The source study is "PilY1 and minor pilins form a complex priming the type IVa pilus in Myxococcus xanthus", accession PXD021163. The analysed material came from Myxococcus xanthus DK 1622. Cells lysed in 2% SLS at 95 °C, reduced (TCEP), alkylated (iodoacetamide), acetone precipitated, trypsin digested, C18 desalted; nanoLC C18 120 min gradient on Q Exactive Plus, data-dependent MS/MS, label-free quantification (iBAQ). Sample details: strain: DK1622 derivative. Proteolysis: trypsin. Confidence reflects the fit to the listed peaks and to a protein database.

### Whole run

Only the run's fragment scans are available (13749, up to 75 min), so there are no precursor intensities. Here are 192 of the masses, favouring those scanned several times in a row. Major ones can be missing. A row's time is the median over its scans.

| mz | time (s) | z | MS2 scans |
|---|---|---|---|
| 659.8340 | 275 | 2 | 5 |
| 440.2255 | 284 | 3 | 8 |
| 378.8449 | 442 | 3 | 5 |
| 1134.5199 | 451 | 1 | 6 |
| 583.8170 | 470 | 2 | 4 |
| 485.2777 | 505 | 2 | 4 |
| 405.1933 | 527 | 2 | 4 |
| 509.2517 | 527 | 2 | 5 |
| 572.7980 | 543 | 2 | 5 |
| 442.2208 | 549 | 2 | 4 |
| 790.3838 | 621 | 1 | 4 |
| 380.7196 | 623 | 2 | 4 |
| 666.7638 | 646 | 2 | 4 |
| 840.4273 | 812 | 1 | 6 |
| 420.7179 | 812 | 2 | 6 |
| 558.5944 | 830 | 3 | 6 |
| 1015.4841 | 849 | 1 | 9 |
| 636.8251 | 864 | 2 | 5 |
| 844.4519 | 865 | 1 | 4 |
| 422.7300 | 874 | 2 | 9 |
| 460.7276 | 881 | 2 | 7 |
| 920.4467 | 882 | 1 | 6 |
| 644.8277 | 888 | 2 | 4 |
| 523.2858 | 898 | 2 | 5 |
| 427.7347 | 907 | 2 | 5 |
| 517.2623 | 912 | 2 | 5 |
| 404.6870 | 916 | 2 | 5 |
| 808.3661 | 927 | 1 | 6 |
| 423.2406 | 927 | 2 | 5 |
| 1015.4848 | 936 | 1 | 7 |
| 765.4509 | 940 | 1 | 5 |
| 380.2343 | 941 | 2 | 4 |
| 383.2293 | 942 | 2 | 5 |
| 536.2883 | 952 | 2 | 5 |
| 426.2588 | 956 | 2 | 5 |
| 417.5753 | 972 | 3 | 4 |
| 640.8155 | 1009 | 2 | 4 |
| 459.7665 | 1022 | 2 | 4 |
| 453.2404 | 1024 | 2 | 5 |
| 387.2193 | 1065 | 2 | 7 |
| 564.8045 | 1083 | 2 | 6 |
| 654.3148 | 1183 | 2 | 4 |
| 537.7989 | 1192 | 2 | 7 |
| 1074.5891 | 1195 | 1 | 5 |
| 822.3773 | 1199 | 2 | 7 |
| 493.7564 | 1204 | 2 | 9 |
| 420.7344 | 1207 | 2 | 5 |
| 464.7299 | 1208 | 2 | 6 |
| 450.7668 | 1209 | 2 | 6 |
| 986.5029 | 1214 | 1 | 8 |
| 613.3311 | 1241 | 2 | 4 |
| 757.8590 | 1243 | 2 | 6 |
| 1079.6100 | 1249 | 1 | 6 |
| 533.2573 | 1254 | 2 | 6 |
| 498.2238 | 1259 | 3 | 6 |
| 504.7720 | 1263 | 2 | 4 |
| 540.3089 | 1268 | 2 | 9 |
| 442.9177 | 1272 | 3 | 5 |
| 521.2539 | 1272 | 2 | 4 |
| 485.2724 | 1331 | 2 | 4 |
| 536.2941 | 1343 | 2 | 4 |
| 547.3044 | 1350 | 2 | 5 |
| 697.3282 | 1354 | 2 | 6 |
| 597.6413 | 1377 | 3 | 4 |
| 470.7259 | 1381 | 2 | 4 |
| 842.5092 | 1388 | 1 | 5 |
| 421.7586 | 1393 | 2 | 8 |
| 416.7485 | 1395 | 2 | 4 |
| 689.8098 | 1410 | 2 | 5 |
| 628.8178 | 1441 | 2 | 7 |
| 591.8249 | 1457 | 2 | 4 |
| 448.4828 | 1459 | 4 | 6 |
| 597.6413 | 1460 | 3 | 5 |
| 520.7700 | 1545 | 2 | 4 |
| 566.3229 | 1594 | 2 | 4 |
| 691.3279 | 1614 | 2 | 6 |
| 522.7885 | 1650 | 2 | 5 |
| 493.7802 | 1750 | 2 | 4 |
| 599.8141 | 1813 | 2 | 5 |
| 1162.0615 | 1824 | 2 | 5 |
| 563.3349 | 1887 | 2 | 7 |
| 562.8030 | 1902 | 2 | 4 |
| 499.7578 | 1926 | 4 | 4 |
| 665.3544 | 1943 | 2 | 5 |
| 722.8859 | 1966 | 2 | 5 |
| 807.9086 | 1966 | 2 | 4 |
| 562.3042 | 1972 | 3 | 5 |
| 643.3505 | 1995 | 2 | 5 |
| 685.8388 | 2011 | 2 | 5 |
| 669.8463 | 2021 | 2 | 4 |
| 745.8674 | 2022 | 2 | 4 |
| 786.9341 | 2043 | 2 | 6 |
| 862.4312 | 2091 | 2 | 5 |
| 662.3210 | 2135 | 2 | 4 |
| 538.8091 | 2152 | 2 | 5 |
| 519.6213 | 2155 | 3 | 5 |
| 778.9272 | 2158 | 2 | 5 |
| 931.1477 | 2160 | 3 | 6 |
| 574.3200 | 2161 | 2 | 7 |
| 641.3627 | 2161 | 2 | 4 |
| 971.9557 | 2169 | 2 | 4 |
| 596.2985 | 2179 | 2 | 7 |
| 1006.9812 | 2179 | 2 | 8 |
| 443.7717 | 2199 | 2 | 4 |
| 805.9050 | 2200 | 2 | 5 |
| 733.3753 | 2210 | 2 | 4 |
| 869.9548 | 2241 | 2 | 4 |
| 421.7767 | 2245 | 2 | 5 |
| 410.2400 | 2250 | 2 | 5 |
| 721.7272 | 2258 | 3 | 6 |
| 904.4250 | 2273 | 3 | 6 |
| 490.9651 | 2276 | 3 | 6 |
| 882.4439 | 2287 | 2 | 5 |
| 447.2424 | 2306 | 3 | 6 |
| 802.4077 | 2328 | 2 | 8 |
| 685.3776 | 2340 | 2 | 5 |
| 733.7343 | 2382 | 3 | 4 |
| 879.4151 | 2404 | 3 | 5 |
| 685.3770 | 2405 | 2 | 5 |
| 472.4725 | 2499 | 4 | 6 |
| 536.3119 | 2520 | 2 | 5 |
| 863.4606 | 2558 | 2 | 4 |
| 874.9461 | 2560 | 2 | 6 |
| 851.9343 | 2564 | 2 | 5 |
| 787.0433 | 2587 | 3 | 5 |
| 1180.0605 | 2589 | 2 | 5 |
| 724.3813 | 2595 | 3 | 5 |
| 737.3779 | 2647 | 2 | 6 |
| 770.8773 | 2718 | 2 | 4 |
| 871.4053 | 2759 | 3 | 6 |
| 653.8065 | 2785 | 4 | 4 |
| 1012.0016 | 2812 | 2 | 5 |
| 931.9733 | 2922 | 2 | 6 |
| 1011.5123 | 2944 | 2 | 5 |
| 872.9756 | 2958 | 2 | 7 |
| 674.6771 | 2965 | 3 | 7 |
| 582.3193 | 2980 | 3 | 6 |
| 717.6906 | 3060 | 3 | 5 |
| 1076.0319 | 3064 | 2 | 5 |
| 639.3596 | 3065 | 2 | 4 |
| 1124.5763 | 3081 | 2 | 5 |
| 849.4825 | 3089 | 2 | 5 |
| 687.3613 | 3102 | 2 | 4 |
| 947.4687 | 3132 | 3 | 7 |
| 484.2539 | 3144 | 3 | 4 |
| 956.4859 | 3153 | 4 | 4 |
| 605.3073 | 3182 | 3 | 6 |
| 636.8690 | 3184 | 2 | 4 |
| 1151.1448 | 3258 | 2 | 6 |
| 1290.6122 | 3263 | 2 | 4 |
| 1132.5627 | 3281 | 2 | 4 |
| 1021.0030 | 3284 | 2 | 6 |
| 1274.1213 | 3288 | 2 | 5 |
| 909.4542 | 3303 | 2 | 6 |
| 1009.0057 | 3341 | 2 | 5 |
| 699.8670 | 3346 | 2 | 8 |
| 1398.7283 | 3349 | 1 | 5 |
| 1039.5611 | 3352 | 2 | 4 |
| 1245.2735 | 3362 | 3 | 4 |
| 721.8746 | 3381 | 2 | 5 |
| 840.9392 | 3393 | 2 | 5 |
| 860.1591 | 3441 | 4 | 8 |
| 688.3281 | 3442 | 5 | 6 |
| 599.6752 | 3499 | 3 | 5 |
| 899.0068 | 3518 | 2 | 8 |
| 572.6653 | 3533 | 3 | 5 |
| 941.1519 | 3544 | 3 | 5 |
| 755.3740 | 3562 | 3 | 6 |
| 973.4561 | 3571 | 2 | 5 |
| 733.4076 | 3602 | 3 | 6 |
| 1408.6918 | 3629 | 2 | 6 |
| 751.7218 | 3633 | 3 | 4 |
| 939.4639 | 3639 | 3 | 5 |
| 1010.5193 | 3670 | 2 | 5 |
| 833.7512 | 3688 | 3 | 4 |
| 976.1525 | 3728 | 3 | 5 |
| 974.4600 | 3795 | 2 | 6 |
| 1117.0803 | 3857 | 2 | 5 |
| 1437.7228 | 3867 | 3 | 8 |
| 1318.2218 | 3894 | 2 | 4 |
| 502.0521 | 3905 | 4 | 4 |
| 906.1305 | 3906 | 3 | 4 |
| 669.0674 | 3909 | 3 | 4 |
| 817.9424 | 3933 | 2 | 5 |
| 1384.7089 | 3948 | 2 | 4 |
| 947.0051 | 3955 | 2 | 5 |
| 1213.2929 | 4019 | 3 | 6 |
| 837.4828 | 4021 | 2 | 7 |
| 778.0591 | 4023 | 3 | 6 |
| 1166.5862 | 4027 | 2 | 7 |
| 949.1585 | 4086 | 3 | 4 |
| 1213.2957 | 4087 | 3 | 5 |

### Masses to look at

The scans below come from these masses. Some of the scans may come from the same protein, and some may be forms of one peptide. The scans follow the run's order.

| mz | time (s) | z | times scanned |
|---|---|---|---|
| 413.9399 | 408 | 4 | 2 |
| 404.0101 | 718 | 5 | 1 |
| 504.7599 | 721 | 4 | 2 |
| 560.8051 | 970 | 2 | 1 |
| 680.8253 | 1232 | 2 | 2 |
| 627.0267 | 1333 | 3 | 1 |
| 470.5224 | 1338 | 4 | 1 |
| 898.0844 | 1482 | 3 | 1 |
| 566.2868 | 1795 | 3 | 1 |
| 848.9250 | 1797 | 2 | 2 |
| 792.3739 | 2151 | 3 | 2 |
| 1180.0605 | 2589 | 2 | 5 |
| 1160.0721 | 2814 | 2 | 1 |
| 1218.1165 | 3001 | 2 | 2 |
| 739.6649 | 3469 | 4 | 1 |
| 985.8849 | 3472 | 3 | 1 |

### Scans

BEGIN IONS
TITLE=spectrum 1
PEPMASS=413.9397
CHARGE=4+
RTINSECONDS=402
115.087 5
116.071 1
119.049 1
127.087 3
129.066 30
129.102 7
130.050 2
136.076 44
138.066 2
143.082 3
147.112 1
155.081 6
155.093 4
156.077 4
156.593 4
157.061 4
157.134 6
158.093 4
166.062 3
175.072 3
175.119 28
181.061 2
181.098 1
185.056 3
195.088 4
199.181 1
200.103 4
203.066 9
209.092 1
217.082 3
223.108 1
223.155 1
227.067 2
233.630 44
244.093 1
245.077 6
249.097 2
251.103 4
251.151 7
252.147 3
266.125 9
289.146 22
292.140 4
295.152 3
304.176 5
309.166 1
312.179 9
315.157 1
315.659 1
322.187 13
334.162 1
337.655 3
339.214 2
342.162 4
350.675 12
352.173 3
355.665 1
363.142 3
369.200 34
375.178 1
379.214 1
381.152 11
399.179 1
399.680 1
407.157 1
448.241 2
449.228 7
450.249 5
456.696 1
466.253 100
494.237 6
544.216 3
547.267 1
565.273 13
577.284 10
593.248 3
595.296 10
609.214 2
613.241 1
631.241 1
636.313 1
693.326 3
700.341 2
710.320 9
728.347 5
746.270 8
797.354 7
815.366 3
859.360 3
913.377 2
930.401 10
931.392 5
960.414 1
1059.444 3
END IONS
Best match: GAALHQDYSDEPGHR
Probability: 99%
Source protein: Lipoprotein (MXAN_0659, Q1DEJ6)
Fragment ions: 175.119 [y1], 312.179 [y2], 156.593 [y2^2], 369.200 [y3], 466.253 [y4], 233.630 [y4^2], 595.296 [y5], 710.320 [y6], 355.665 [y6^2], 797.354 [y7], 399.179 [y7^2], 960.414 [y8], 129.066 [b2], 200.103 [b3], 450.249 [b5], 693.326 [b7], 158.093 [y1-NH3], 295.152 [y2-NH3], 352.173 [y3-NH3], 448.241 [y4-H2O], 449.228 [y4-NH3], 577.284 [y5-H2O], 289.146 [y5-H2O^2], 593.248 [y10-H2O^2], 115.087 [int AA-CO], 127.087 [int PG-CO], 143.082 [int AA], 155.081 [int PG], 175.072 [int SD-CO], 185.056 [int SD-H2O], 195.088 [int GH], 203.066 [int SD], 217.082 [int DE-CO], 223.108 [int YS-CO], 223.155 [int LH-CO], 227.067 [int DE-H2O], 244.093 [int QD], 245.077 [int DE], 251.103 [int YS], 251.151 [int LH], 266.125 [int HQ], 292.140 [int PGH], 322.187 [int ALH], 381.152 [int HQD], 407.157 [int QDY], 494.237 [int LHQD], 544.216 [int HQDY], 136.076 [Imm-Y]

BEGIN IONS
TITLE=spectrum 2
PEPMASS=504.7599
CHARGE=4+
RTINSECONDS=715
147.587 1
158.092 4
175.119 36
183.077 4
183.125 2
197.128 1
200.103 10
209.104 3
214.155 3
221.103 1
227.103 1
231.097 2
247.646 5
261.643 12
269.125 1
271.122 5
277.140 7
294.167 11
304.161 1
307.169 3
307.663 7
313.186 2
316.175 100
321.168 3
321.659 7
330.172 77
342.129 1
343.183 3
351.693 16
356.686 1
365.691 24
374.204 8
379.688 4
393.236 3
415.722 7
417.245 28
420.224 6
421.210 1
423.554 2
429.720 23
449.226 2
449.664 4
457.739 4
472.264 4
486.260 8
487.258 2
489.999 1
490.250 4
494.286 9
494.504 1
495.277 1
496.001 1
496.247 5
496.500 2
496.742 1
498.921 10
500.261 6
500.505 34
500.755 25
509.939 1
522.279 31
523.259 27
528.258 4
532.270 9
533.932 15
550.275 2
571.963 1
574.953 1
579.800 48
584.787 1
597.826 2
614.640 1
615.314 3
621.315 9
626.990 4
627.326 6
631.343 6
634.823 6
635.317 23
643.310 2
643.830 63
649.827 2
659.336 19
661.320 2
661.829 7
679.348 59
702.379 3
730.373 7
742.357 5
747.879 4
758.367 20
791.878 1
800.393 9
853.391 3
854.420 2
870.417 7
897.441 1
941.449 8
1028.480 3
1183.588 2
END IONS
Best match: HRVEHAQIMRPEDIER
Probability: 99%
Source protein: Lipoprotein (MXAN_0659, Q1DEJ6)
Fragment ions: 175.119 [y1], 304.161 [y2], 417.245 [y3], 532.270 [y4], 661.320 [y5], 758.367 [y6], 379.688 [y6^2], 457.739 [y7^2], 523.259 [y8^2], 579.800 [y9^2], 643.830 [y10^2], 679.348 [y11^2], 747.879 [y12^2], 498.921 [y12^3], 574.953 [y14^3], 626.990 [y15^3], 294.167 [b2], 147.587 [b2^2], 393.236 [b3], 522.279 [b4], 261.643 [b4^2], 659.336 [b5], 330.172 [b5^2], 730.373 [b6], 365.691 [b6^2], 429.720 [b7^2], 486.260 [b8^2], 420.224 [b10^3], 800.393 [b13^2], 533.932 [b13^3], 614.640 [b15^3], 158.092 [y1-NH3], 643.310 [y5-H2O], 897.441 [y7-NH3], 449.226 [y7-NH3^2], 1028.480 [y8-NH3], 634.823 [y10-H2O^2], 635.317 [y10-NH3^2], 277.140 [b2-NH3], 321.168 [b5-H2O^2], 321.659 [b5-NH3^2], 356.686 [b6-H2O^2], 421.210 [b7-NH3^2], 621.315 [b10-NH3^2], 791.878 [b13-NH3^2], 494.286 [a4], 631.343 [a5], 702.379 [a6], 500.261 [precursor-H2O^4], 500.505 [precursor-NH3^4], 200.103 [int AQ], 209.104 [int HA], 227.103 [int PE], 313.186 [int AQI], 342.129 [int PED], 500.755 [precursor-NH3^4 13C], 627.326 [y15^3 13C]

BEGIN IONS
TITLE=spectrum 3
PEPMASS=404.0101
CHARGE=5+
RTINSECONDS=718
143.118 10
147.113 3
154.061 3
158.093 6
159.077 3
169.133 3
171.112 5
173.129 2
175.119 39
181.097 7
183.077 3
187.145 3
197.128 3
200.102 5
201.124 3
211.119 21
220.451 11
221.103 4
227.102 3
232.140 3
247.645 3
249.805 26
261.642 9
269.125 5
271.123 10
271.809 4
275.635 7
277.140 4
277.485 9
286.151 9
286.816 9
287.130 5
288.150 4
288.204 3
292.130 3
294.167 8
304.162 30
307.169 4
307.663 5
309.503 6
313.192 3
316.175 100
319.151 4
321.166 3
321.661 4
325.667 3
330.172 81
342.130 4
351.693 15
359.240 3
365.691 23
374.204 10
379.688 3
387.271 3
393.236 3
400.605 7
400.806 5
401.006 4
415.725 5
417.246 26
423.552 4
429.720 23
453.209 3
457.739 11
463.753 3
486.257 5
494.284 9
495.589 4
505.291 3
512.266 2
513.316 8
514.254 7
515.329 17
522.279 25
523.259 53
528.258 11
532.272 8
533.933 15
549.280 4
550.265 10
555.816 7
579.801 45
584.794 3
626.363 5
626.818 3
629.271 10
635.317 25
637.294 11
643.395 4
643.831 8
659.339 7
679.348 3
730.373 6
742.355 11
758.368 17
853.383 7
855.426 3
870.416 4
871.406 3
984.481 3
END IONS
The same neutral mass as scan 2, in a different charge state and at about the same time. The peaks in common include scan 2's y4, y6, y6^2, y7^2, y8^2, y9^2, y10^2 and y11^2.
Best match: HRVEHAQIMRPEDIER
Probability: 99%
Source protein: Lipoprotein (MXAN_0659, Q1DEJ6)
Fragment ions: 175.119 [y1], 304.162 [y2], 417.246 [y3], 532.272 [y4], 758.368 [y6], 379.688 [y6^2], 457.739 [y7^2], 523.259 [y8^2], 579.801 [y9^2], 643.831 [y10^2], 679.348 [y11^2], 294.167 [b2], 393.236 [b3], 522.279 [b4], 261.642 [b4^2], 659.339 [b5], 330.172 [b5^2], 220.451 [b5^3], 730.373 [b6], 365.691 [b6^2], 429.720 [b7^2], 286.816 [b7^3], 495.589 [b12^3], 533.933 [b13^3], 158.093 [y1-NH3], 286.151 [y2-H2O], 635.317 [y10-NH3^2], 277.140 [b2-NH3], 321.166 [b5-H2O^2], 321.661 [b5-NH3^2], 494.284 [a4], 400.605 [precursor-NH3^5], 200.102 [int AQ], 227.102 [int PE], 288.150 [int MR], 342.130 [int PED], 400.806 [precursor-NH3^5 13C], 401.006 [precursor-NH3^5 13C2]

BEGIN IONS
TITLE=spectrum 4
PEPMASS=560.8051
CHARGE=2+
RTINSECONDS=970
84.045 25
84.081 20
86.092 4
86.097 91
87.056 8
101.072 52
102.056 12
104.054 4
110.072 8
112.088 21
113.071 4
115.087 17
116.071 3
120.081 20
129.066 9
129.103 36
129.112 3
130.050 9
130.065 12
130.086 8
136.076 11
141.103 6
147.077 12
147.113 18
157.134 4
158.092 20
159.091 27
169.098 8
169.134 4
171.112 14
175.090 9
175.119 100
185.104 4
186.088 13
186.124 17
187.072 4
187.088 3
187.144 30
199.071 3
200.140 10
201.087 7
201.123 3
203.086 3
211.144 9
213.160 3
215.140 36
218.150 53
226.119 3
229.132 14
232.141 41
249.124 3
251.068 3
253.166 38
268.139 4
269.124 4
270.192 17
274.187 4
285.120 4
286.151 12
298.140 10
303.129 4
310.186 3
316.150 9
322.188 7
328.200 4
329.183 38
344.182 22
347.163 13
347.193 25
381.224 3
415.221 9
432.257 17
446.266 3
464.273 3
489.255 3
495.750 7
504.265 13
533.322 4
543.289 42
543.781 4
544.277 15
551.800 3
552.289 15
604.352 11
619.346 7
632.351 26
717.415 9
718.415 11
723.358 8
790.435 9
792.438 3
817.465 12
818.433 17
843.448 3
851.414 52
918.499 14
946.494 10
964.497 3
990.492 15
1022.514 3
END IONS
Best match: IRGAYAWQR
Probability: 99%
Source protein: Lipoprotein (MXAN_0659, Q1DEJ6)
Fragment ions: 175.119 [y1], 489.255 [y3], 723.358 [y5], 851.414 [y7], 504.265 [y8^2], 270.192 [b2], 632.351 [b6], 818.433 [b7], 946.494 [b8], 158.092 [y1-NH3], 286.151 [y2-NH3], 990.492 [y8-NH3], 495.750 [y8-NH3^2], 253.166 [b2-NH3], 310.186 [b3-NH3], 381.224 [b4-NH3], 790.435 [a7], 918.499 [a8], 551.800 [precursor-H2O^2], 552.289 [precursor-NH3^2], 84.045 [Imm-Q-NH3], 86.097 [Imm-L/I], 101.072 [Imm-Q], 112.088 [Imm-R-NH3], 129.112 [Imm-R], 136.076 [Imm-Y], 159.091 [Imm-W]

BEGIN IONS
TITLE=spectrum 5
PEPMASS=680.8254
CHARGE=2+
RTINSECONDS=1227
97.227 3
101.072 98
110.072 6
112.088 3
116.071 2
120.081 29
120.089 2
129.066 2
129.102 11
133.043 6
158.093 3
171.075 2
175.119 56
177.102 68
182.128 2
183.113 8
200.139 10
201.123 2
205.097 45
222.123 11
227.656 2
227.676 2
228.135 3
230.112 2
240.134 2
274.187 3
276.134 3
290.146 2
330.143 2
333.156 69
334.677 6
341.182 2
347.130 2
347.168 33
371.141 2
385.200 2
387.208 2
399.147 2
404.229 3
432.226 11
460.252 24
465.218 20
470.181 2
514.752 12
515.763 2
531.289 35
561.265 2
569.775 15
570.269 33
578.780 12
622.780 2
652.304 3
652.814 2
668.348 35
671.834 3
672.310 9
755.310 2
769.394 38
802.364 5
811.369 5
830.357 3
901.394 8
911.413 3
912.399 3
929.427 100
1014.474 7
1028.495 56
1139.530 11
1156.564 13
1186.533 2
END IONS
Best match: GFQVC[Carbamidomethyl]THAIGDR
Probability: 99%
Source protein: Lipoprotein (MXAN_0659, Q1DEJ6)
Fragment ions: 175.119 [y1], 290.146 [y2], 347.168 [y3], 460.252 [y4], 531.289 [y5], 668.348 [y6], 334.677 [y6^2], 769.394 [y7], 385.200 [y7^2], 929.427 [y8], 465.218 [y8^2], 1028.495 [y9], 514.752 [y9^2], 1156.564 [y10], 578.780 [y10^2], 205.097 [b2], 333.156 [b3], 432.226 [b4], 830.357 [b7], 901.394 [b8], 1014.474 [b9], 1186.533 [b11], 158.093 [y1-NH3], 330.143 [y3-NH3], 911.413 [y8-H2O], 912.399 [y8-NH3], 1139.530 [y10-NH3], 569.775 [y10-H2O^2], 570.269 [y10-NH3^2], 177.102 [a2], 404.229 [a4], 802.364 [a7], 672.310 [precursor-NH3^2], 200.139 [int QV-CO], 228.135 [int QV], 276.134 [int FQ], 399.147 [int C[Carbamidomethyl]TH], 470.181 [int C[Carbamidomethyl]THA], 101.072 [Imm-Q], 110.072 [Imm-H], 112.088 [Imm-R-NH3], 120.081 [Imm-F], 133.043 [Imm-C(cam)]

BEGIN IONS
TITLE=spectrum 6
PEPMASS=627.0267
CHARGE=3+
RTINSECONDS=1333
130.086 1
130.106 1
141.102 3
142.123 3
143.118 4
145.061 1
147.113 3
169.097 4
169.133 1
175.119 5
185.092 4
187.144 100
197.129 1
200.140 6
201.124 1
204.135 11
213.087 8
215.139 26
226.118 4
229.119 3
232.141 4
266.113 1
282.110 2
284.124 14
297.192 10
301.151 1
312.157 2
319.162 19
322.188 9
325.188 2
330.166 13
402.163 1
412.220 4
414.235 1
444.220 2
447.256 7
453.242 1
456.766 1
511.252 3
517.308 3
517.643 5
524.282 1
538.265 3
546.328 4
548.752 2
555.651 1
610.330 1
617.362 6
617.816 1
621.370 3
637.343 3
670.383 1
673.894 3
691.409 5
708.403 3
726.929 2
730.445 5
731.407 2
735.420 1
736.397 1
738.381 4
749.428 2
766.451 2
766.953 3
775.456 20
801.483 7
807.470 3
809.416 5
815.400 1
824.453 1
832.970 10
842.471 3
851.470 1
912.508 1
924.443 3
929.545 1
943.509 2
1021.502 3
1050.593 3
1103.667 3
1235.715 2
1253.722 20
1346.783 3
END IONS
Best match: TLDPAKPQVQALAVKDGK
Probability: 99%
Source protein: Lipoprotein (MXAN_0659, Q1DEJ6)
Fragment ions: 147.113 [y1], 204.135 [y2], 319.162 [y3], 447.256 [y4], 546.328 [y5], 617.362 [y6], 730.445 [y7], 801.483 [y8], 929.545 [y9], 1253.722 [y12], 691.409 [y13^2], 726.929 [y14^2], 775.456 [y15^2], 517.308 [y15^3], 832.970 [y16^2], 555.651 [y16^3], 215.139 [b2], 330.166 [b3], 851.470 [b8], 130.086 [y1-NH3], 301.151 [y3-H2O], 912.508 [y9-NH3], 456.766 [y9-NH3^2], 1235.715 [y12-H2O], 766.451 [y15-H2O^2], 824.453 [y16-NH3^2], 197.129 [b2-H2O], 312.157 [b3-H2O], 708.403 [b14-NH3^2], 187.144 [a2], 141.102 [int PA-CO], 169.097 [int PA], 185.092 [int DP-CO], 200.140 [int AK], 201.124 [int LD-CO], 213.087 [int DP], 226.118 [int PQ], 229.119 [int LD], 284.124 [int DPA], 297.192 [int PAK], 325.188 [int PQV], 412.220 [int DPAK], 414.235 [int AVKD], 453.242 [int PQVQ], 524.282 [int PQVQA], 621.370 [int PAKPQV], 517.643 [y15^3 13C], 766.953 [y15-H2O^2 13C]
Probably mixed in: SGSPDATVTDFR (2+), giving 145.061 [b2], 175.119 [y1], 322.188 [y2], 538.265 [y4], 738.381 [y6], 809.416 [y7], 924.443 [y8], 1021.502 [y9]

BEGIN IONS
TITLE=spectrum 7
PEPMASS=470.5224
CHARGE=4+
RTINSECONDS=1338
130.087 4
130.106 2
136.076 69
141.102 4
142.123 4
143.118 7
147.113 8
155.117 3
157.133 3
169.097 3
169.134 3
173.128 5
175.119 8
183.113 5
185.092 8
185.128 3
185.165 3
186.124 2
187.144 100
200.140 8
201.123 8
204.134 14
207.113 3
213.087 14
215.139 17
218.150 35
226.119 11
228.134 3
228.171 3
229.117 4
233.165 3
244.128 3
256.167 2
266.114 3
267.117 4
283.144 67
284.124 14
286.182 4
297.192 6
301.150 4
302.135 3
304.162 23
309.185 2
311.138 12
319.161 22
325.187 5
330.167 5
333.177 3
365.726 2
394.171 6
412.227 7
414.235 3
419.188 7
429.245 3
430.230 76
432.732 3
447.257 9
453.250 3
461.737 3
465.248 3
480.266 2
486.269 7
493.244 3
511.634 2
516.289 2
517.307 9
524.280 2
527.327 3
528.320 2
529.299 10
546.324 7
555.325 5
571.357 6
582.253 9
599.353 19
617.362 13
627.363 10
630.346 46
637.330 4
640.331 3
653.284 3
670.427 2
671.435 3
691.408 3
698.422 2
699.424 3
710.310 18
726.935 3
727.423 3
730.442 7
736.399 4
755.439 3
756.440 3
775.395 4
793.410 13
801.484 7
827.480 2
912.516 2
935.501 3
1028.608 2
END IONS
Same neutral mass as scan 6, at another charge and at about the same time. The peaks in common include scan 6's y4, y5, y6, y7, y8, y13^2, y14^2 and y15^3.
Best match: TLDPAKPQVQALAVKDGK
Probability: 99%
Source protein: Lipoprotein (MXAN_0659, Q1DEJ6)
Fragment ions: 147.113 [y1], 204.134 [y2], 319.161 [y3], 447.257 [y4], 546.324 [y5], 617.362 [y6], 309.185 [y6^2], 730.442 [y7], 365.726 [y7^2], 801.484 [y8], 1028.608 [y10], 627.363 [y12^2], 691.408 [y13^2], 726.935 [y14^2], 517.307 [y15^3], 215.139 [b2], 330.167 [b3], 130.087 [y1-NH3], 186.124 [y2-H2O], 301.150 [y3-H2O], 302.135 [y3-NH3], 429.245 [y4-H2O], 430.230 [y4-NH3], 529.299 [y5-NH3], 599.353 [y6-H2O], 912.516 [y9-NH3], 187.144 [a2], 256.167 [int ALA], 284.124 [int DPA], 297.192 [int PAK], 325.187 [int PQV], 414.235 [int AVKD], 524.280 [int PQVQA]
Probably mixed in: LRDTLVGAYDER (3+), giving 175.119 [y1], 304.162 [y2], 419.188 [y3], 486.269 [b4], 582.253 [y4], 698.422 [b6], 710.310 [y6], 755.439 [b7]

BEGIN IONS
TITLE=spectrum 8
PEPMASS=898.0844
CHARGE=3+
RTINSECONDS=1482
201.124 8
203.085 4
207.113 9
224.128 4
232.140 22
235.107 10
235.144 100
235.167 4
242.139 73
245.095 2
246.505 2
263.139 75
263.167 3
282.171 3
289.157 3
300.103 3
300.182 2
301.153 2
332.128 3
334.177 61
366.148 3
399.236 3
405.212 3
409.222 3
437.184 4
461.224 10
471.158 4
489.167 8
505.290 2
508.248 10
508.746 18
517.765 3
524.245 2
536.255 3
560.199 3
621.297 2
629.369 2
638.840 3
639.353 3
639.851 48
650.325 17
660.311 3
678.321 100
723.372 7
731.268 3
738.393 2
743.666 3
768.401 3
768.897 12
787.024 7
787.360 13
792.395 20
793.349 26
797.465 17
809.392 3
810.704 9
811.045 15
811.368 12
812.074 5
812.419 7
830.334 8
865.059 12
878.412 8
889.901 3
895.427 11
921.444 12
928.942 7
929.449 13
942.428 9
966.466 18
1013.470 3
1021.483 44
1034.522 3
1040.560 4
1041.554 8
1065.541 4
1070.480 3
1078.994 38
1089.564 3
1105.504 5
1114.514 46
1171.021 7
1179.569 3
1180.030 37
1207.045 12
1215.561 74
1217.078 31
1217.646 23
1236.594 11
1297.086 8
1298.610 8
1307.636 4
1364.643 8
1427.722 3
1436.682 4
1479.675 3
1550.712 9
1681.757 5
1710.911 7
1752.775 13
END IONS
Best match: VYAMADGQTGDRETYLKDGPYEGR
Probability: 99%
Source protein: Lipoprotein (MXAN_0659, Q1DEJ6)
Fragment ions: 232.140 [y2], 524.245 [y4], 621.297 [y5], 678.321 [y6], 793.349 [y7], 921.444 [y8], 461.224 [y8^2], 1034.522 [y9], 517.765 [y9^2], 792.395 [y13^2], 878.412 [y15^2], 928.942 [y16^2], 1021.483 [y18^2], 1078.994 [y19^2], 1114.514 [y20^2], 1180.030 [y21^2], 787.024 [y21^3], 1215.561 [y22^2], 810.704 [y22^3], 1297.086 [y23^2], 865.059 [y23^3], 263.139 [b2], 334.177 [b3], 536.255 [b5], 660.311 [y6-H2O], 1179.569 [y10-H2O], 1070.480 [y19-NH3^2], 1105.504 [y20-H2O^2], 1171.021 [y21-H2O^2], 1207.045 [y22-NH3^2], 235.144 [a2], 203.085 [int AM], 207.113 [int YA-CO], 235.107 [int YA], 366.148 [int YAM], 437.184 [int YAMA], 787.360 [y21^3 13C], 811.045 [y22^3 13C], 929.449 [y16^2 13C]

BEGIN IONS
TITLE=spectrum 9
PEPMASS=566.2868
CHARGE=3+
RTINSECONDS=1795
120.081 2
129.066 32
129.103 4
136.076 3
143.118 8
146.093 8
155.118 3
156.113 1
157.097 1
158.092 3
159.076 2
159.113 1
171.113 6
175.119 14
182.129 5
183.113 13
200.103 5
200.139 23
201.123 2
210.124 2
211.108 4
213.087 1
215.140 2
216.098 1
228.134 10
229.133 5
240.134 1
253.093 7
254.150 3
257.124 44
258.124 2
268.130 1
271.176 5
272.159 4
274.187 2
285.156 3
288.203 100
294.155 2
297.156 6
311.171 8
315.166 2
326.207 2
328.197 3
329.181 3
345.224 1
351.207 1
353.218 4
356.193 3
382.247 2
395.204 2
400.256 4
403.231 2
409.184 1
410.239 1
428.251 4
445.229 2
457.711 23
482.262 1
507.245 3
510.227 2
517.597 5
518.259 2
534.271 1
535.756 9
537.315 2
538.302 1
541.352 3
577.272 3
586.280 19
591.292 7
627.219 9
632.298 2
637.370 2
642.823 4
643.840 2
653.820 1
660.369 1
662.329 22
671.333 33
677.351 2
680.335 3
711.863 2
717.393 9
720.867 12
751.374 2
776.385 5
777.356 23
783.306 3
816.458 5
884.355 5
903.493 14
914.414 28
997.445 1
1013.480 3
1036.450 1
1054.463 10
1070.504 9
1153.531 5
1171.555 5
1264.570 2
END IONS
Best match: GAQVGLTGVHDAGMDLR
Probability: 99%
Source protein: Lipoprotein (MXAN_0659, Q1DEJ6)
Fragment ions: 175.119 [y1], 288.203 [y2], 403.231 [y3], 534.271 [y4], 591.292 [y5], 662.329 [y6], 777.356 [y7], 914.414 [y8], 457.711 [y8^2], 1013.480 [y9], 507.245 [y9^2], 1070.504 [y10], 535.756 [y10^2], 1171.555 [y11], 586.280 [y11^2], 642.823 [y12^2], 671.333 [y13^2], 720.867 [y14^2], 129.066 [b2], 257.124 [b3], 356.193 [b4], 158.092 [y1-NH3], 271.176 [y2-NH3], 1153.531 [y11-H2O], 577.272 [y11-H2O^2], 711.863 [y14-H2O^2], 776.385 [y15-NH3^2], 395.204 [b5-H2O], 328.197 [a4], 129.103 [int VG-CO], 143.118 [int GL-CO], 157.097 [int VG], 159.076 [int TG], 171.113 [int GL], 200.103 [int AQ], 200.139 [int QV-CO], 215.140 [int LT], 228.134 [int QV], 253.093 [int HD], 254.150 [int GLT-H2O], 272.159 [int GLT], 285.156 [int QVG], 294.155 [int GVH], 329.181 [int GLTG], 409.184 [int GVHD]

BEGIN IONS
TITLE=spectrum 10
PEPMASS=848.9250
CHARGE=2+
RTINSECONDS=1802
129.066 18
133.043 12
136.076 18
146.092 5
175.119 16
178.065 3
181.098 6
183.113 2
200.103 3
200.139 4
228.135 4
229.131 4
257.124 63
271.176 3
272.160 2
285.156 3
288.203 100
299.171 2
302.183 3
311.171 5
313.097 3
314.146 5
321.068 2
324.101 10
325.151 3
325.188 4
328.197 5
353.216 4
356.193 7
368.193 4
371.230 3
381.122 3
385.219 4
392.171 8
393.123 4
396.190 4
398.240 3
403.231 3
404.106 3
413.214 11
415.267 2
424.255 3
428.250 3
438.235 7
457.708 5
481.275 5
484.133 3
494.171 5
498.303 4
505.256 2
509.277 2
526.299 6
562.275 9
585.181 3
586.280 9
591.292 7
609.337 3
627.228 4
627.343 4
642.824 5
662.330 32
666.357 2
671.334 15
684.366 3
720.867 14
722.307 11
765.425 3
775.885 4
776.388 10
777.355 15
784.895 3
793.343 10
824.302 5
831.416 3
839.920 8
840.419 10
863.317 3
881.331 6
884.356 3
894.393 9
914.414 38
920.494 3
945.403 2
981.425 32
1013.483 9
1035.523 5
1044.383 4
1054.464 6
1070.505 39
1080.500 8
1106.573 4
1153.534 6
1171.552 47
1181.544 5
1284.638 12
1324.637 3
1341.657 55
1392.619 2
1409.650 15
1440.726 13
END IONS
Same neutral mass as scan 9, at another charge and at about the same time. The peaks in common include scan 9's y8^2, y9, y10, y11, y11^2, y12^2, y13^2 and y14^2.
Best match: GAQVGLTGVHDAGMDLR
Probability: 99%
Source protein: Lipoprotein (MXAN_0659, Q1DEJ6)
Fragment ions: 175.119 [y1], 288.203 [y2], 403.231 [y3], 591.292 [y5], 662.330 [y6], 777.355 [y7], 914.414 [y8], 457.708 [y8^2], 1013.483 [y9], 1070.505 [y10], 1171.552 [y11], 586.280 [y11^2], 1284.638 [y12], 642.824 [y12^2], 1341.657 [y13], 671.334 [y13^2], 1440.726 [y14], 720.867 [y14^2], 784.895 [y15^2], 129.066 [b2], 257.124 [b3], 356.193 [b4], 413.214 [b5], 526.299 [b6], 627.343 [b7], 684.366 [b8], 920.494 [b10], 1035.523 [b11], 1409.650 [b15], 271.176 [y2-NH3], 385.219 [y3-H2O], 1153.534 [y11-H2O], 1324.637 [y13-NH3], 775.885 [y15-H2O^2], 776.388 [y15-NH3^2], 396.190 [b5-NH3], 509.277 [b6-NH3], 609.337 [b7-H2O], 666.357 [b8-H2O], 765.425 [b9-H2O], 1392.619 [b15-NH3], 229.131 [a3], 328.197 [a4], 498.303 [a6], 839.920 [precursor-H2O^2], 840.419 [precursor-NH3^2], 200.103 [int AQ], 200.139 [int QV-CO], 228.135 [int QV], 272.160 [int GLT], 285.156 [int QVG], 299.171 [int AQV], 371.230 [int VGLT], 398.240 [int QVGL]

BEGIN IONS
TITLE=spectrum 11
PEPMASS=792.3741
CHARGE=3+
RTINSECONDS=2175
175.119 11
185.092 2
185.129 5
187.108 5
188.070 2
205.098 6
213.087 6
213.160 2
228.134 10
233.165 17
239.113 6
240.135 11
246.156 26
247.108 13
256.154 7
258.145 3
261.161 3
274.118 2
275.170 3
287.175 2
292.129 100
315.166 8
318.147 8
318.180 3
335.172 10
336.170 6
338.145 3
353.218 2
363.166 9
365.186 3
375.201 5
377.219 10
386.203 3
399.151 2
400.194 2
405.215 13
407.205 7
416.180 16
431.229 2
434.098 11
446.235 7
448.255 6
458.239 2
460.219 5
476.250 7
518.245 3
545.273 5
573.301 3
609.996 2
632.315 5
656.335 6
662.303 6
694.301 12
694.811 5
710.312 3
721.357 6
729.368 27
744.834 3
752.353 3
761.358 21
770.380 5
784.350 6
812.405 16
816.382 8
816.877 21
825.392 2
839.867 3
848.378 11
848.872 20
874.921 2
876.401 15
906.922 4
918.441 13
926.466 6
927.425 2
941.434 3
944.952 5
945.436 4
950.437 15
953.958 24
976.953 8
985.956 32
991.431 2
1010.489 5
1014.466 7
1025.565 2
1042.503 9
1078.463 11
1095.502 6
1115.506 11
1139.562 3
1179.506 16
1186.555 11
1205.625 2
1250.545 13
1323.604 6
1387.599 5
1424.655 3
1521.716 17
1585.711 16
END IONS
Best match: SGFIASVQPTHATSDM[Oxidation]PWAEAR
Probability: 99%
Source protein: Lipoprotein (MXAN_0659, Q1DEJ6)
Fragment ions: 175.119 [y1], 246.156 [y2], 375.201 [y3], 446.235 [y4], 632.315 [y5], 729.368 [y6], 365.186 [y6^2], 876.401 [y7], 991.431 [y8], 1078.463 [y9], 1179.506 [y10], 1250.545 [y11], 1387.599 [y12], 694.301 [y12^2], 744.834 [y13^2], 1585.711 [y14], 906.922 [y16^2], 950.437 [y17^2], 985.956 [y18^2], 1042.503 [y19^2], 292.129 [b3], 405.215 [b4], 476.250 [b5], 812.405 [y7-CH4SO], 1014.466 [y9-CH4SO], 1115.506 [y10-CH4SO], 1186.555 [y11-CH4SO], 1323.604 [y12-CH4SO], 662.303 [y12-CH4SO^2], 1424.655 [y13-CH4SO], 1521.716 [y14-CH4SO], 784.350 [y14-H2O^2], 848.378 [y15-H2O^2], 848.872 [y15-NH3^2], 874.921 [y16-CH4SO^2], 918.441 [y17-CH4SO^2], 941.434 [y17-H2O^2], 953.958 [y18-CH4SO^2], 976.953 [y18-H2O^2], 274.118 [b3-H2O], 458.239 [b5-H2O], 545.273 [b6-H2O], 377.219 [a4], 448.255 [a5], 185.129 [int IA], 187.108 [int SV], 205.098 [int GF], 228.134 [int VQ], 233.165 [int FI-CO], 239.113 [int TH], 240.135 [int ASV-H2O], 258.145 [int ASV], 261.161 [int FI], 315.166 [int SVQ], 318.180 [int GFI], 336.170 [int PTH], 386.203 [int ASVQ], 407.205 [int PTHA]

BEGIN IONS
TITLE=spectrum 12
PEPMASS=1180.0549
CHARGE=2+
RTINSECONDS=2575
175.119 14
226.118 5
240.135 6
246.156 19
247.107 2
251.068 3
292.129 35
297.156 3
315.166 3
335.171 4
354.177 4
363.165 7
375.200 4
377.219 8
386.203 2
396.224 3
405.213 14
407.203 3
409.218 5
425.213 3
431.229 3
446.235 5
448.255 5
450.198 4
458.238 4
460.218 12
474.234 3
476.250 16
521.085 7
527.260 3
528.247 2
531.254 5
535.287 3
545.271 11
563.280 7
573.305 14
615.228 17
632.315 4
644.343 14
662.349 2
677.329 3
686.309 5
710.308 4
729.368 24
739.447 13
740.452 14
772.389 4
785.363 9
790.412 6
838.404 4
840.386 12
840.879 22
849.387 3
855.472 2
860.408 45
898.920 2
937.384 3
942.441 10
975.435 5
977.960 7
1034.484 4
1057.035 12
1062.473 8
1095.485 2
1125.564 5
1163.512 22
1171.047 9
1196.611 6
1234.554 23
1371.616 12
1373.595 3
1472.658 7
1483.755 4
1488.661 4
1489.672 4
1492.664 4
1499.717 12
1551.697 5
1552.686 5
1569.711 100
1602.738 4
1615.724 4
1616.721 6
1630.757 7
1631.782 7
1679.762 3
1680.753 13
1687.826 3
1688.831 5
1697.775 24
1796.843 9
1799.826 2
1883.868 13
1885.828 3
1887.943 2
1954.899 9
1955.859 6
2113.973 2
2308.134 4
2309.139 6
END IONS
Compared with scan 11, the neutral mass is about 16.01 Da lighter. Shared peaks include scan 11's b4, b5, y1, y2, y3, y4, y5 and y6. Shifted by that mass: scan 11's y7 to 860.408, y8 to 975.435, y9 to 1062.473, y10 to 1163.512, y11 to 1234.554.
Best match: SGFIASVQPTHATSDMPWAEAR
Probability: 90%
Source protein: Lipoprotein (MXAN_0659, Q1DEJ6)
Fragment ions: 175.119 [y1], 246.156 [y2], 375.200 [y3], 446.235 [y4], 632.315 [y5], 729.368 [y6], 860.408 [y7], 975.435 [y8], 1062.473 [y9], 1163.512 [y10], 1234.554 [y11], 1371.616 [y12], 686.309 [y12^2], 1472.658 [y13], 1569.711 [y14], 785.363 [y14^2], 1697.775 [y15], 849.387 [y15^2], 1796.843 [y16], 898.920 [y16^2], 1883.868 [y17], 942.441 [y17^2], 1954.899 [y18], 977.960 [y18^2], 1034.484 [y19^2], 292.129 [b3], 405.213 [b4], 476.250 [b5], 563.280 [b6], 662.349 [b7], 790.412 [b8], 1125.564 [b11], 1196.611 [b12], 1499.717 [b15], 1630.757 [b16], 2113.973 [b20], 1551.697 [y14-H2O], 1552.686 [y14-NH3], 1679.762 [y15-H2O], 1680.753 [y15-NH3], 840.386 [y15-H2O^2], 840.879 [y15-NH3^2], 458.238 [b5-H2O], 545.271 [b6-H2O], 644.343 [b7-H2O], 772.389 [b8-H2O], 377.219 [a4], 448.255 [a5], 535.287 [a6], 1171.047 [precursor-H2O^2], 226.118 [int QP], 297.156 [int SVQ-H2O], 315.166 [int SVQ], 386.203 [int ASVQ], 407.203 [int PTHA]

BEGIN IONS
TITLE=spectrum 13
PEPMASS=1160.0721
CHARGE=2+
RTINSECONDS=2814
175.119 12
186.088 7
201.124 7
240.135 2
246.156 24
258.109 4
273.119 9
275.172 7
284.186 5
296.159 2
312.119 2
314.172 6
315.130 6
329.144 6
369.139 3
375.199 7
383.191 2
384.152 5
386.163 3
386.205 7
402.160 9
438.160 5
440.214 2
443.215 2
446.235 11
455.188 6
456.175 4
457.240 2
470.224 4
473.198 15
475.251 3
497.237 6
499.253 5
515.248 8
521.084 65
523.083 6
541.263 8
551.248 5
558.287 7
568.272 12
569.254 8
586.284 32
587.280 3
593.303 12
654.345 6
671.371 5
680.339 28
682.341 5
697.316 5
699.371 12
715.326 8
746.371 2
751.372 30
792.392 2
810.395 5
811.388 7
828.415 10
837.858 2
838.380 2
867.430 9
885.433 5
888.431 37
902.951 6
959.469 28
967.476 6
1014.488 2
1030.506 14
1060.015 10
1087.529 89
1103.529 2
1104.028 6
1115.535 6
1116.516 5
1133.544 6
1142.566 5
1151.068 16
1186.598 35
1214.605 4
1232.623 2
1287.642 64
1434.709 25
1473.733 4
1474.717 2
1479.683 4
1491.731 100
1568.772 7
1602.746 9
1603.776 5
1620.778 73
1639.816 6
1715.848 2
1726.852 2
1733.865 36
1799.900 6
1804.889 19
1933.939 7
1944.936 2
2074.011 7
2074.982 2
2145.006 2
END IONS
Best match: LSGQEALEGFTVGAAHASFAEAR
Probability: 99%
Source protein: Lipoprotein (MXAN_0659, Q1DEJ6)
Fragment ions: 175.119 [y1], 246.156 [y2], 375.199 [y3], 446.235 [y4], 593.303 [y5], 680.339 [y6], 751.372 [y7], 888.431 [y8], 959.469 [y9], 1030.506 [y10], 1087.529 [y11], 1186.598 [y12], 1287.642 [y13], 1434.709 [y14], 1491.731 [y15], 746.371 [y15^2], 1620.778 [y16], 1733.865 [y17], 867.430 [y17^2], 1804.889 [y18], 902.951 [y18^2], 1933.939 [y19], 967.476 [y19^2], 1060.015 [y21^2], 1103.529 [y22^2], 201.124 [b2], 386.205 [b4], 515.248 [b5], 586.284 [b6], 699.371 [b7], 828.415 [b8], 885.433 [b9], 1133.544 [b11], 1232.623 [b12], 1568.772 [b16], 1639.816 [b17], 1726.852 [b18], 1944.936 [b20], 2074.011 [b21], 2145.006 [b22], 1473.733 [y15-H2O], 1474.717 [y15-NH3], 1715.848 [y17-H2O], 240.135 [b3-H2O], 497.237 [b5-H2O], 568.272 [b6-H2O], 569.254 [b6-NH3], 682.341 [b7-NH3], 810.395 [b8-H2O], 811.388 [b8-NH3], 1014.488 [b10-H2O], 1115.535 [b11-H2O], 1116.516 [b11-NH3], 1214.605 [b12-H2O], 558.287 [a6], 671.371 [a7], 1151.068 [precursor-H2O^2], 186.088 [int GQ], 258.109 [int QE], 273.119 [int SGQ], 296.159 [int EAL-H2O], 314.172 [int EAL], 315.130 [int GQE], 329.144 [int QEA], 402.160 [int SGQE], 443.215 [int EALE]

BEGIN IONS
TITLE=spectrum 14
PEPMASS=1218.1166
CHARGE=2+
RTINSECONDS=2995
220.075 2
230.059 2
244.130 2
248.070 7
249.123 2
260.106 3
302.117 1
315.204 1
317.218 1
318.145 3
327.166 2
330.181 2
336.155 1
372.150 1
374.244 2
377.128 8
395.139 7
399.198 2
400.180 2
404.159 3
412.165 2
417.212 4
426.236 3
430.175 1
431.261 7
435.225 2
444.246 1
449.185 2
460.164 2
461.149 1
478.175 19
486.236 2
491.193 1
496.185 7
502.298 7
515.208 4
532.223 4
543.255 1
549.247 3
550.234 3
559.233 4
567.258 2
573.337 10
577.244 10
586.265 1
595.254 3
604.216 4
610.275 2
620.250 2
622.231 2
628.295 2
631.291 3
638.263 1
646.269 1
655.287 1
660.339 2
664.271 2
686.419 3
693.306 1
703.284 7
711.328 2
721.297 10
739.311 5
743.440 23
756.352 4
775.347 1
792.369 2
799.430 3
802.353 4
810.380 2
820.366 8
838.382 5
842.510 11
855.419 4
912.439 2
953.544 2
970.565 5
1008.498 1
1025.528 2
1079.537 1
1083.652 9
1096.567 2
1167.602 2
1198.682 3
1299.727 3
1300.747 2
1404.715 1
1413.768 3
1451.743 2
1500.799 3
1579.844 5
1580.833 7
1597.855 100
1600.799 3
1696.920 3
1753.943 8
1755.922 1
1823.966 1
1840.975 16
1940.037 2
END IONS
Best match: C[Carbamidomethyl]SFTVSGVPSNTDLQVGLAAGGGLK
Probability: 99%
Source protein: Uncharacterized protein (MXAN_7212, Q1CW98)
Fragment ions: 317.218 [y3], 374.244 [y4], 431.261 [y5], 502.298 [y6], 573.337 [y7], 686.419 [y8], 743.440 [y9], 842.510 [y10], 970.565 [y11], 1083.652 [y12], 1198.682 [y13], 1299.727 [y14], 1413.768 [y15], 1500.799 [y16], 1597.855 [y17], 799.430 [y17^2], 1696.920 [y18], 1753.943 [y19], 1840.975 [y20], 1940.037 [y21], 248.070 [b2], 395.139 [b3], 496.185 [b4], 595.254 [b5], 739.311 [b7], 838.382 [b8], 953.544 [y11-NH3], 1579.844 [y17-H2O], 1580.833 [y17-NH3], 230.059 [b2-H2O], 377.128 [b3-H2O], 478.175 [b4-H2O], 577.244 [b5-H2O], 664.271 [b6-H2O], 721.297 [b7-H2O], 820.366 [b8-H2O], 220.075 [a2], 567.258 [a5], 810.380 [a8], 244.130 [int VSG], 249.123 [int FT], 318.145 [int SFT-H2O], 336.155 [int SFT], 400.180 [int PSNT], 435.225 [int SFTV], 515.208 [int PSNTD], 628.295 [int PSNTDL]

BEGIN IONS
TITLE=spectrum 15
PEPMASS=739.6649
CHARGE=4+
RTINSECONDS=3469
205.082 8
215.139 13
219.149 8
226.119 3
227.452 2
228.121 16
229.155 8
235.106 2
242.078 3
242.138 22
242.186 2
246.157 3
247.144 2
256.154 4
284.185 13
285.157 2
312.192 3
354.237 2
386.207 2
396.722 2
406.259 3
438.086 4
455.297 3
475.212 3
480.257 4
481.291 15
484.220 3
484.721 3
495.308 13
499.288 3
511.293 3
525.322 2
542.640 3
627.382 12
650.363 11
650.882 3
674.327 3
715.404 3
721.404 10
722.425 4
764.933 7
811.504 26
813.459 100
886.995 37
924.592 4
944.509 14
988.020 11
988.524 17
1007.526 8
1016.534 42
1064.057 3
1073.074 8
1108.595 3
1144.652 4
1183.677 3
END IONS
Best match: LKASGAVLALGSDFPVERPNVLAGLYAAR
Probability: 99%
Source protein: Lipoprotein (MXAN_0659, Q1DEJ6)
Fragment ions: 246.157 [y2], 480.257 [y4], 650.363 [y6], 721.404 [y7], 1144.652 [y11], 650.882 [y12^2], 715.404 [y13^2], 764.933 [y14^2], 813.459 [y15^2], 542.640 [y15^3], 886.995 [y16^2], 944.509 [y17^2], 988.020 [y18^2], 1016.534 [y19^2], 1073.074 [y20^2], 1108.595 [y21^2], 242.186 [b2], 627.382 [b7], 811.504 [b9], 406.259 [b9^2], 924.592 [b10], 1183.677 [b13], 1007.526 [y19-H2O^2], 1064.057 [y20-H2O^2], 511.293 [b6-NH3], 235.106 [int YA], 988.524 [y18^2 13C]

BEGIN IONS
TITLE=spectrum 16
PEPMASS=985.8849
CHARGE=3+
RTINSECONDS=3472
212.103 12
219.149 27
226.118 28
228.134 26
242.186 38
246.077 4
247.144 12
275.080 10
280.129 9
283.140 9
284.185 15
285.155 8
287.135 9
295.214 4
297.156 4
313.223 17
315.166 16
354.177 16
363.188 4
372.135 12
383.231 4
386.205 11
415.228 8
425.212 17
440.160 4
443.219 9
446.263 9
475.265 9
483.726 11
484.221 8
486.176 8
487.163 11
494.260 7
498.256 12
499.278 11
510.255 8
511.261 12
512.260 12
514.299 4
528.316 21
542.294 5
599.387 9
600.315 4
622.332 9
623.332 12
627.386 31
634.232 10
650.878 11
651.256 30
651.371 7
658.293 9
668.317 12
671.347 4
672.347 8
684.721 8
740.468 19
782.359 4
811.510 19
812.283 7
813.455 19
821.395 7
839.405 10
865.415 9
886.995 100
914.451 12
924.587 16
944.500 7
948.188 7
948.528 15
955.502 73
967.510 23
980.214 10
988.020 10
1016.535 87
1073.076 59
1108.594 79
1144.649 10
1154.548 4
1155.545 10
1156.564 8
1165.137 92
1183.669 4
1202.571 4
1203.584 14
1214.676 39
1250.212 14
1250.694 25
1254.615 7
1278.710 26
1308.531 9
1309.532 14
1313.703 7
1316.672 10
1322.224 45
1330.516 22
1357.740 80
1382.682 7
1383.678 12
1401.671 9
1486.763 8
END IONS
Same neutral mass as scan 15, in a different charge state and at about the same time. Shared peaks include scan 15's y12^2, y15^2, y16^2, y17^2, y18^2, y19^2, y20^2 and y21^2.
Best match: LKASGAVLALGSDFPVERPNVLAGLYAAR
Probability: 98%
Source protein: Lipoprotein (MXAN_0659, Q1DEJ6)
Fragment ions: 1144.649 [y11], 650.878 [y12^2], 813.455 [y15^2], 886.995 [y16^2], 944.500 [y17^2], 988.020 [y18^2], 1016.535 [y19^2], 1073.076 [y20^2], 1108.594 [y21^2], 1165.137 [y22^2], 1214.676 [y23^2], 1250.212 [y24^2], 1278.710 [y25^2], 1322.224 [y26^2], 1357.740 [y27^2], 948.188 [y28^3], 242.186 [b2], 313.223 [b3], 528.316 [b6], 627.386 [b7], 740.468 [b8], 811.510 [b9], 924.587 [b10], 1183.669 [b13], 295.214 [b3-H2O], 383.231 [b4-NH3], 1313.703 [b14-NH3], 599.387 [a7], 980.214 [precursor-NH3^3], 212.103 [int PN], 228.134 [int GAV], 287.135 [int ASGA], 315.166 [int SGAV], 948.528 [y28^3 13C]

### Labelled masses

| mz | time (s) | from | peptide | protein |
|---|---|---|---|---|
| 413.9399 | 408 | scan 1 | GAALHQDYSDEPGHR | Lipoprotein (Q1DEJ6) |
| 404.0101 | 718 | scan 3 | HRVEHAQIMRPEDIER | Lipoprotein (Q1DEJ6) |
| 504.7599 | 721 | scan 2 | HRVEHAQIMRPEDIER | Lipoprotein (Q1DEJ6) |
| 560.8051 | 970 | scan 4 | IRGAYAWQR | Lipoprotein (Q1DEJ6) |
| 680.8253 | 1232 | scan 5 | GFQVC[Carbamidomethyl]THAIGDR | Lipoprotein (Q1DEJ6) |
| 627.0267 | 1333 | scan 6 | TLDPAKPQVQALAVKDGK | Lipoprotein (Q1DEJ6) |
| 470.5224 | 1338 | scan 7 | TLDPAKPQVQALAVKDGK | Lipoprotein (Q1DEJ6) |
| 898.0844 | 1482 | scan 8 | VYAMADGQTGDRETYLKDGPYEGR | Lipoprotein (Q1DEJ6) |
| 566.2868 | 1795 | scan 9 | GAQVGLTGVHDAGMDLR | Lipoprotein (Q1DEJ6) |
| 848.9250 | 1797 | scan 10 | GAQVGLTGVHDAGMDLR | Lipoprotein (Q1DEJ6) |
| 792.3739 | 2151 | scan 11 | SGFIASVQPTHATSDM[Oxidation]PWAEAR | Lipoprotein (Q1DEJ6) |
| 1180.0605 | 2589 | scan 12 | SGFIASVQPTHATSDMPWAEAR | Lipoprotein (Q1DEJ6) |
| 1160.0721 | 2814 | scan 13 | LSGQEALEGFTVGAAHASFAEAR | Lipoprotein (Q1DEJ6) |
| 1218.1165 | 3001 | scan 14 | C[Carbamidomethyl]SFTVSGVPSNTDLQVGLAAGGGLK | Uncharacterized protein (Q1CW98) |
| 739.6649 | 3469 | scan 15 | LKASGAVLALGSDFPVERPNVLAGLYAAR | Lipoprotein (Q1DEJ6) |
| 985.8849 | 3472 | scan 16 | LKASGAVLALGSDFPVERPNVLAGLYAAR | Lipoprotein (Q1DEJ6) |

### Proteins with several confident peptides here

- Scans 1, 2, 3, 4, 5, 6, 7, 8, 9, 10, 11, 12, 13, 15 and 16: 10 peptides of Lipoprotein (MXAN_0659, Q1DEJ6). These scans cover residues 81-98, 282-298, 316-339, 358-372, 393-404, 428-443, 447-468, 474-511 and 530-552 of its 600 residues.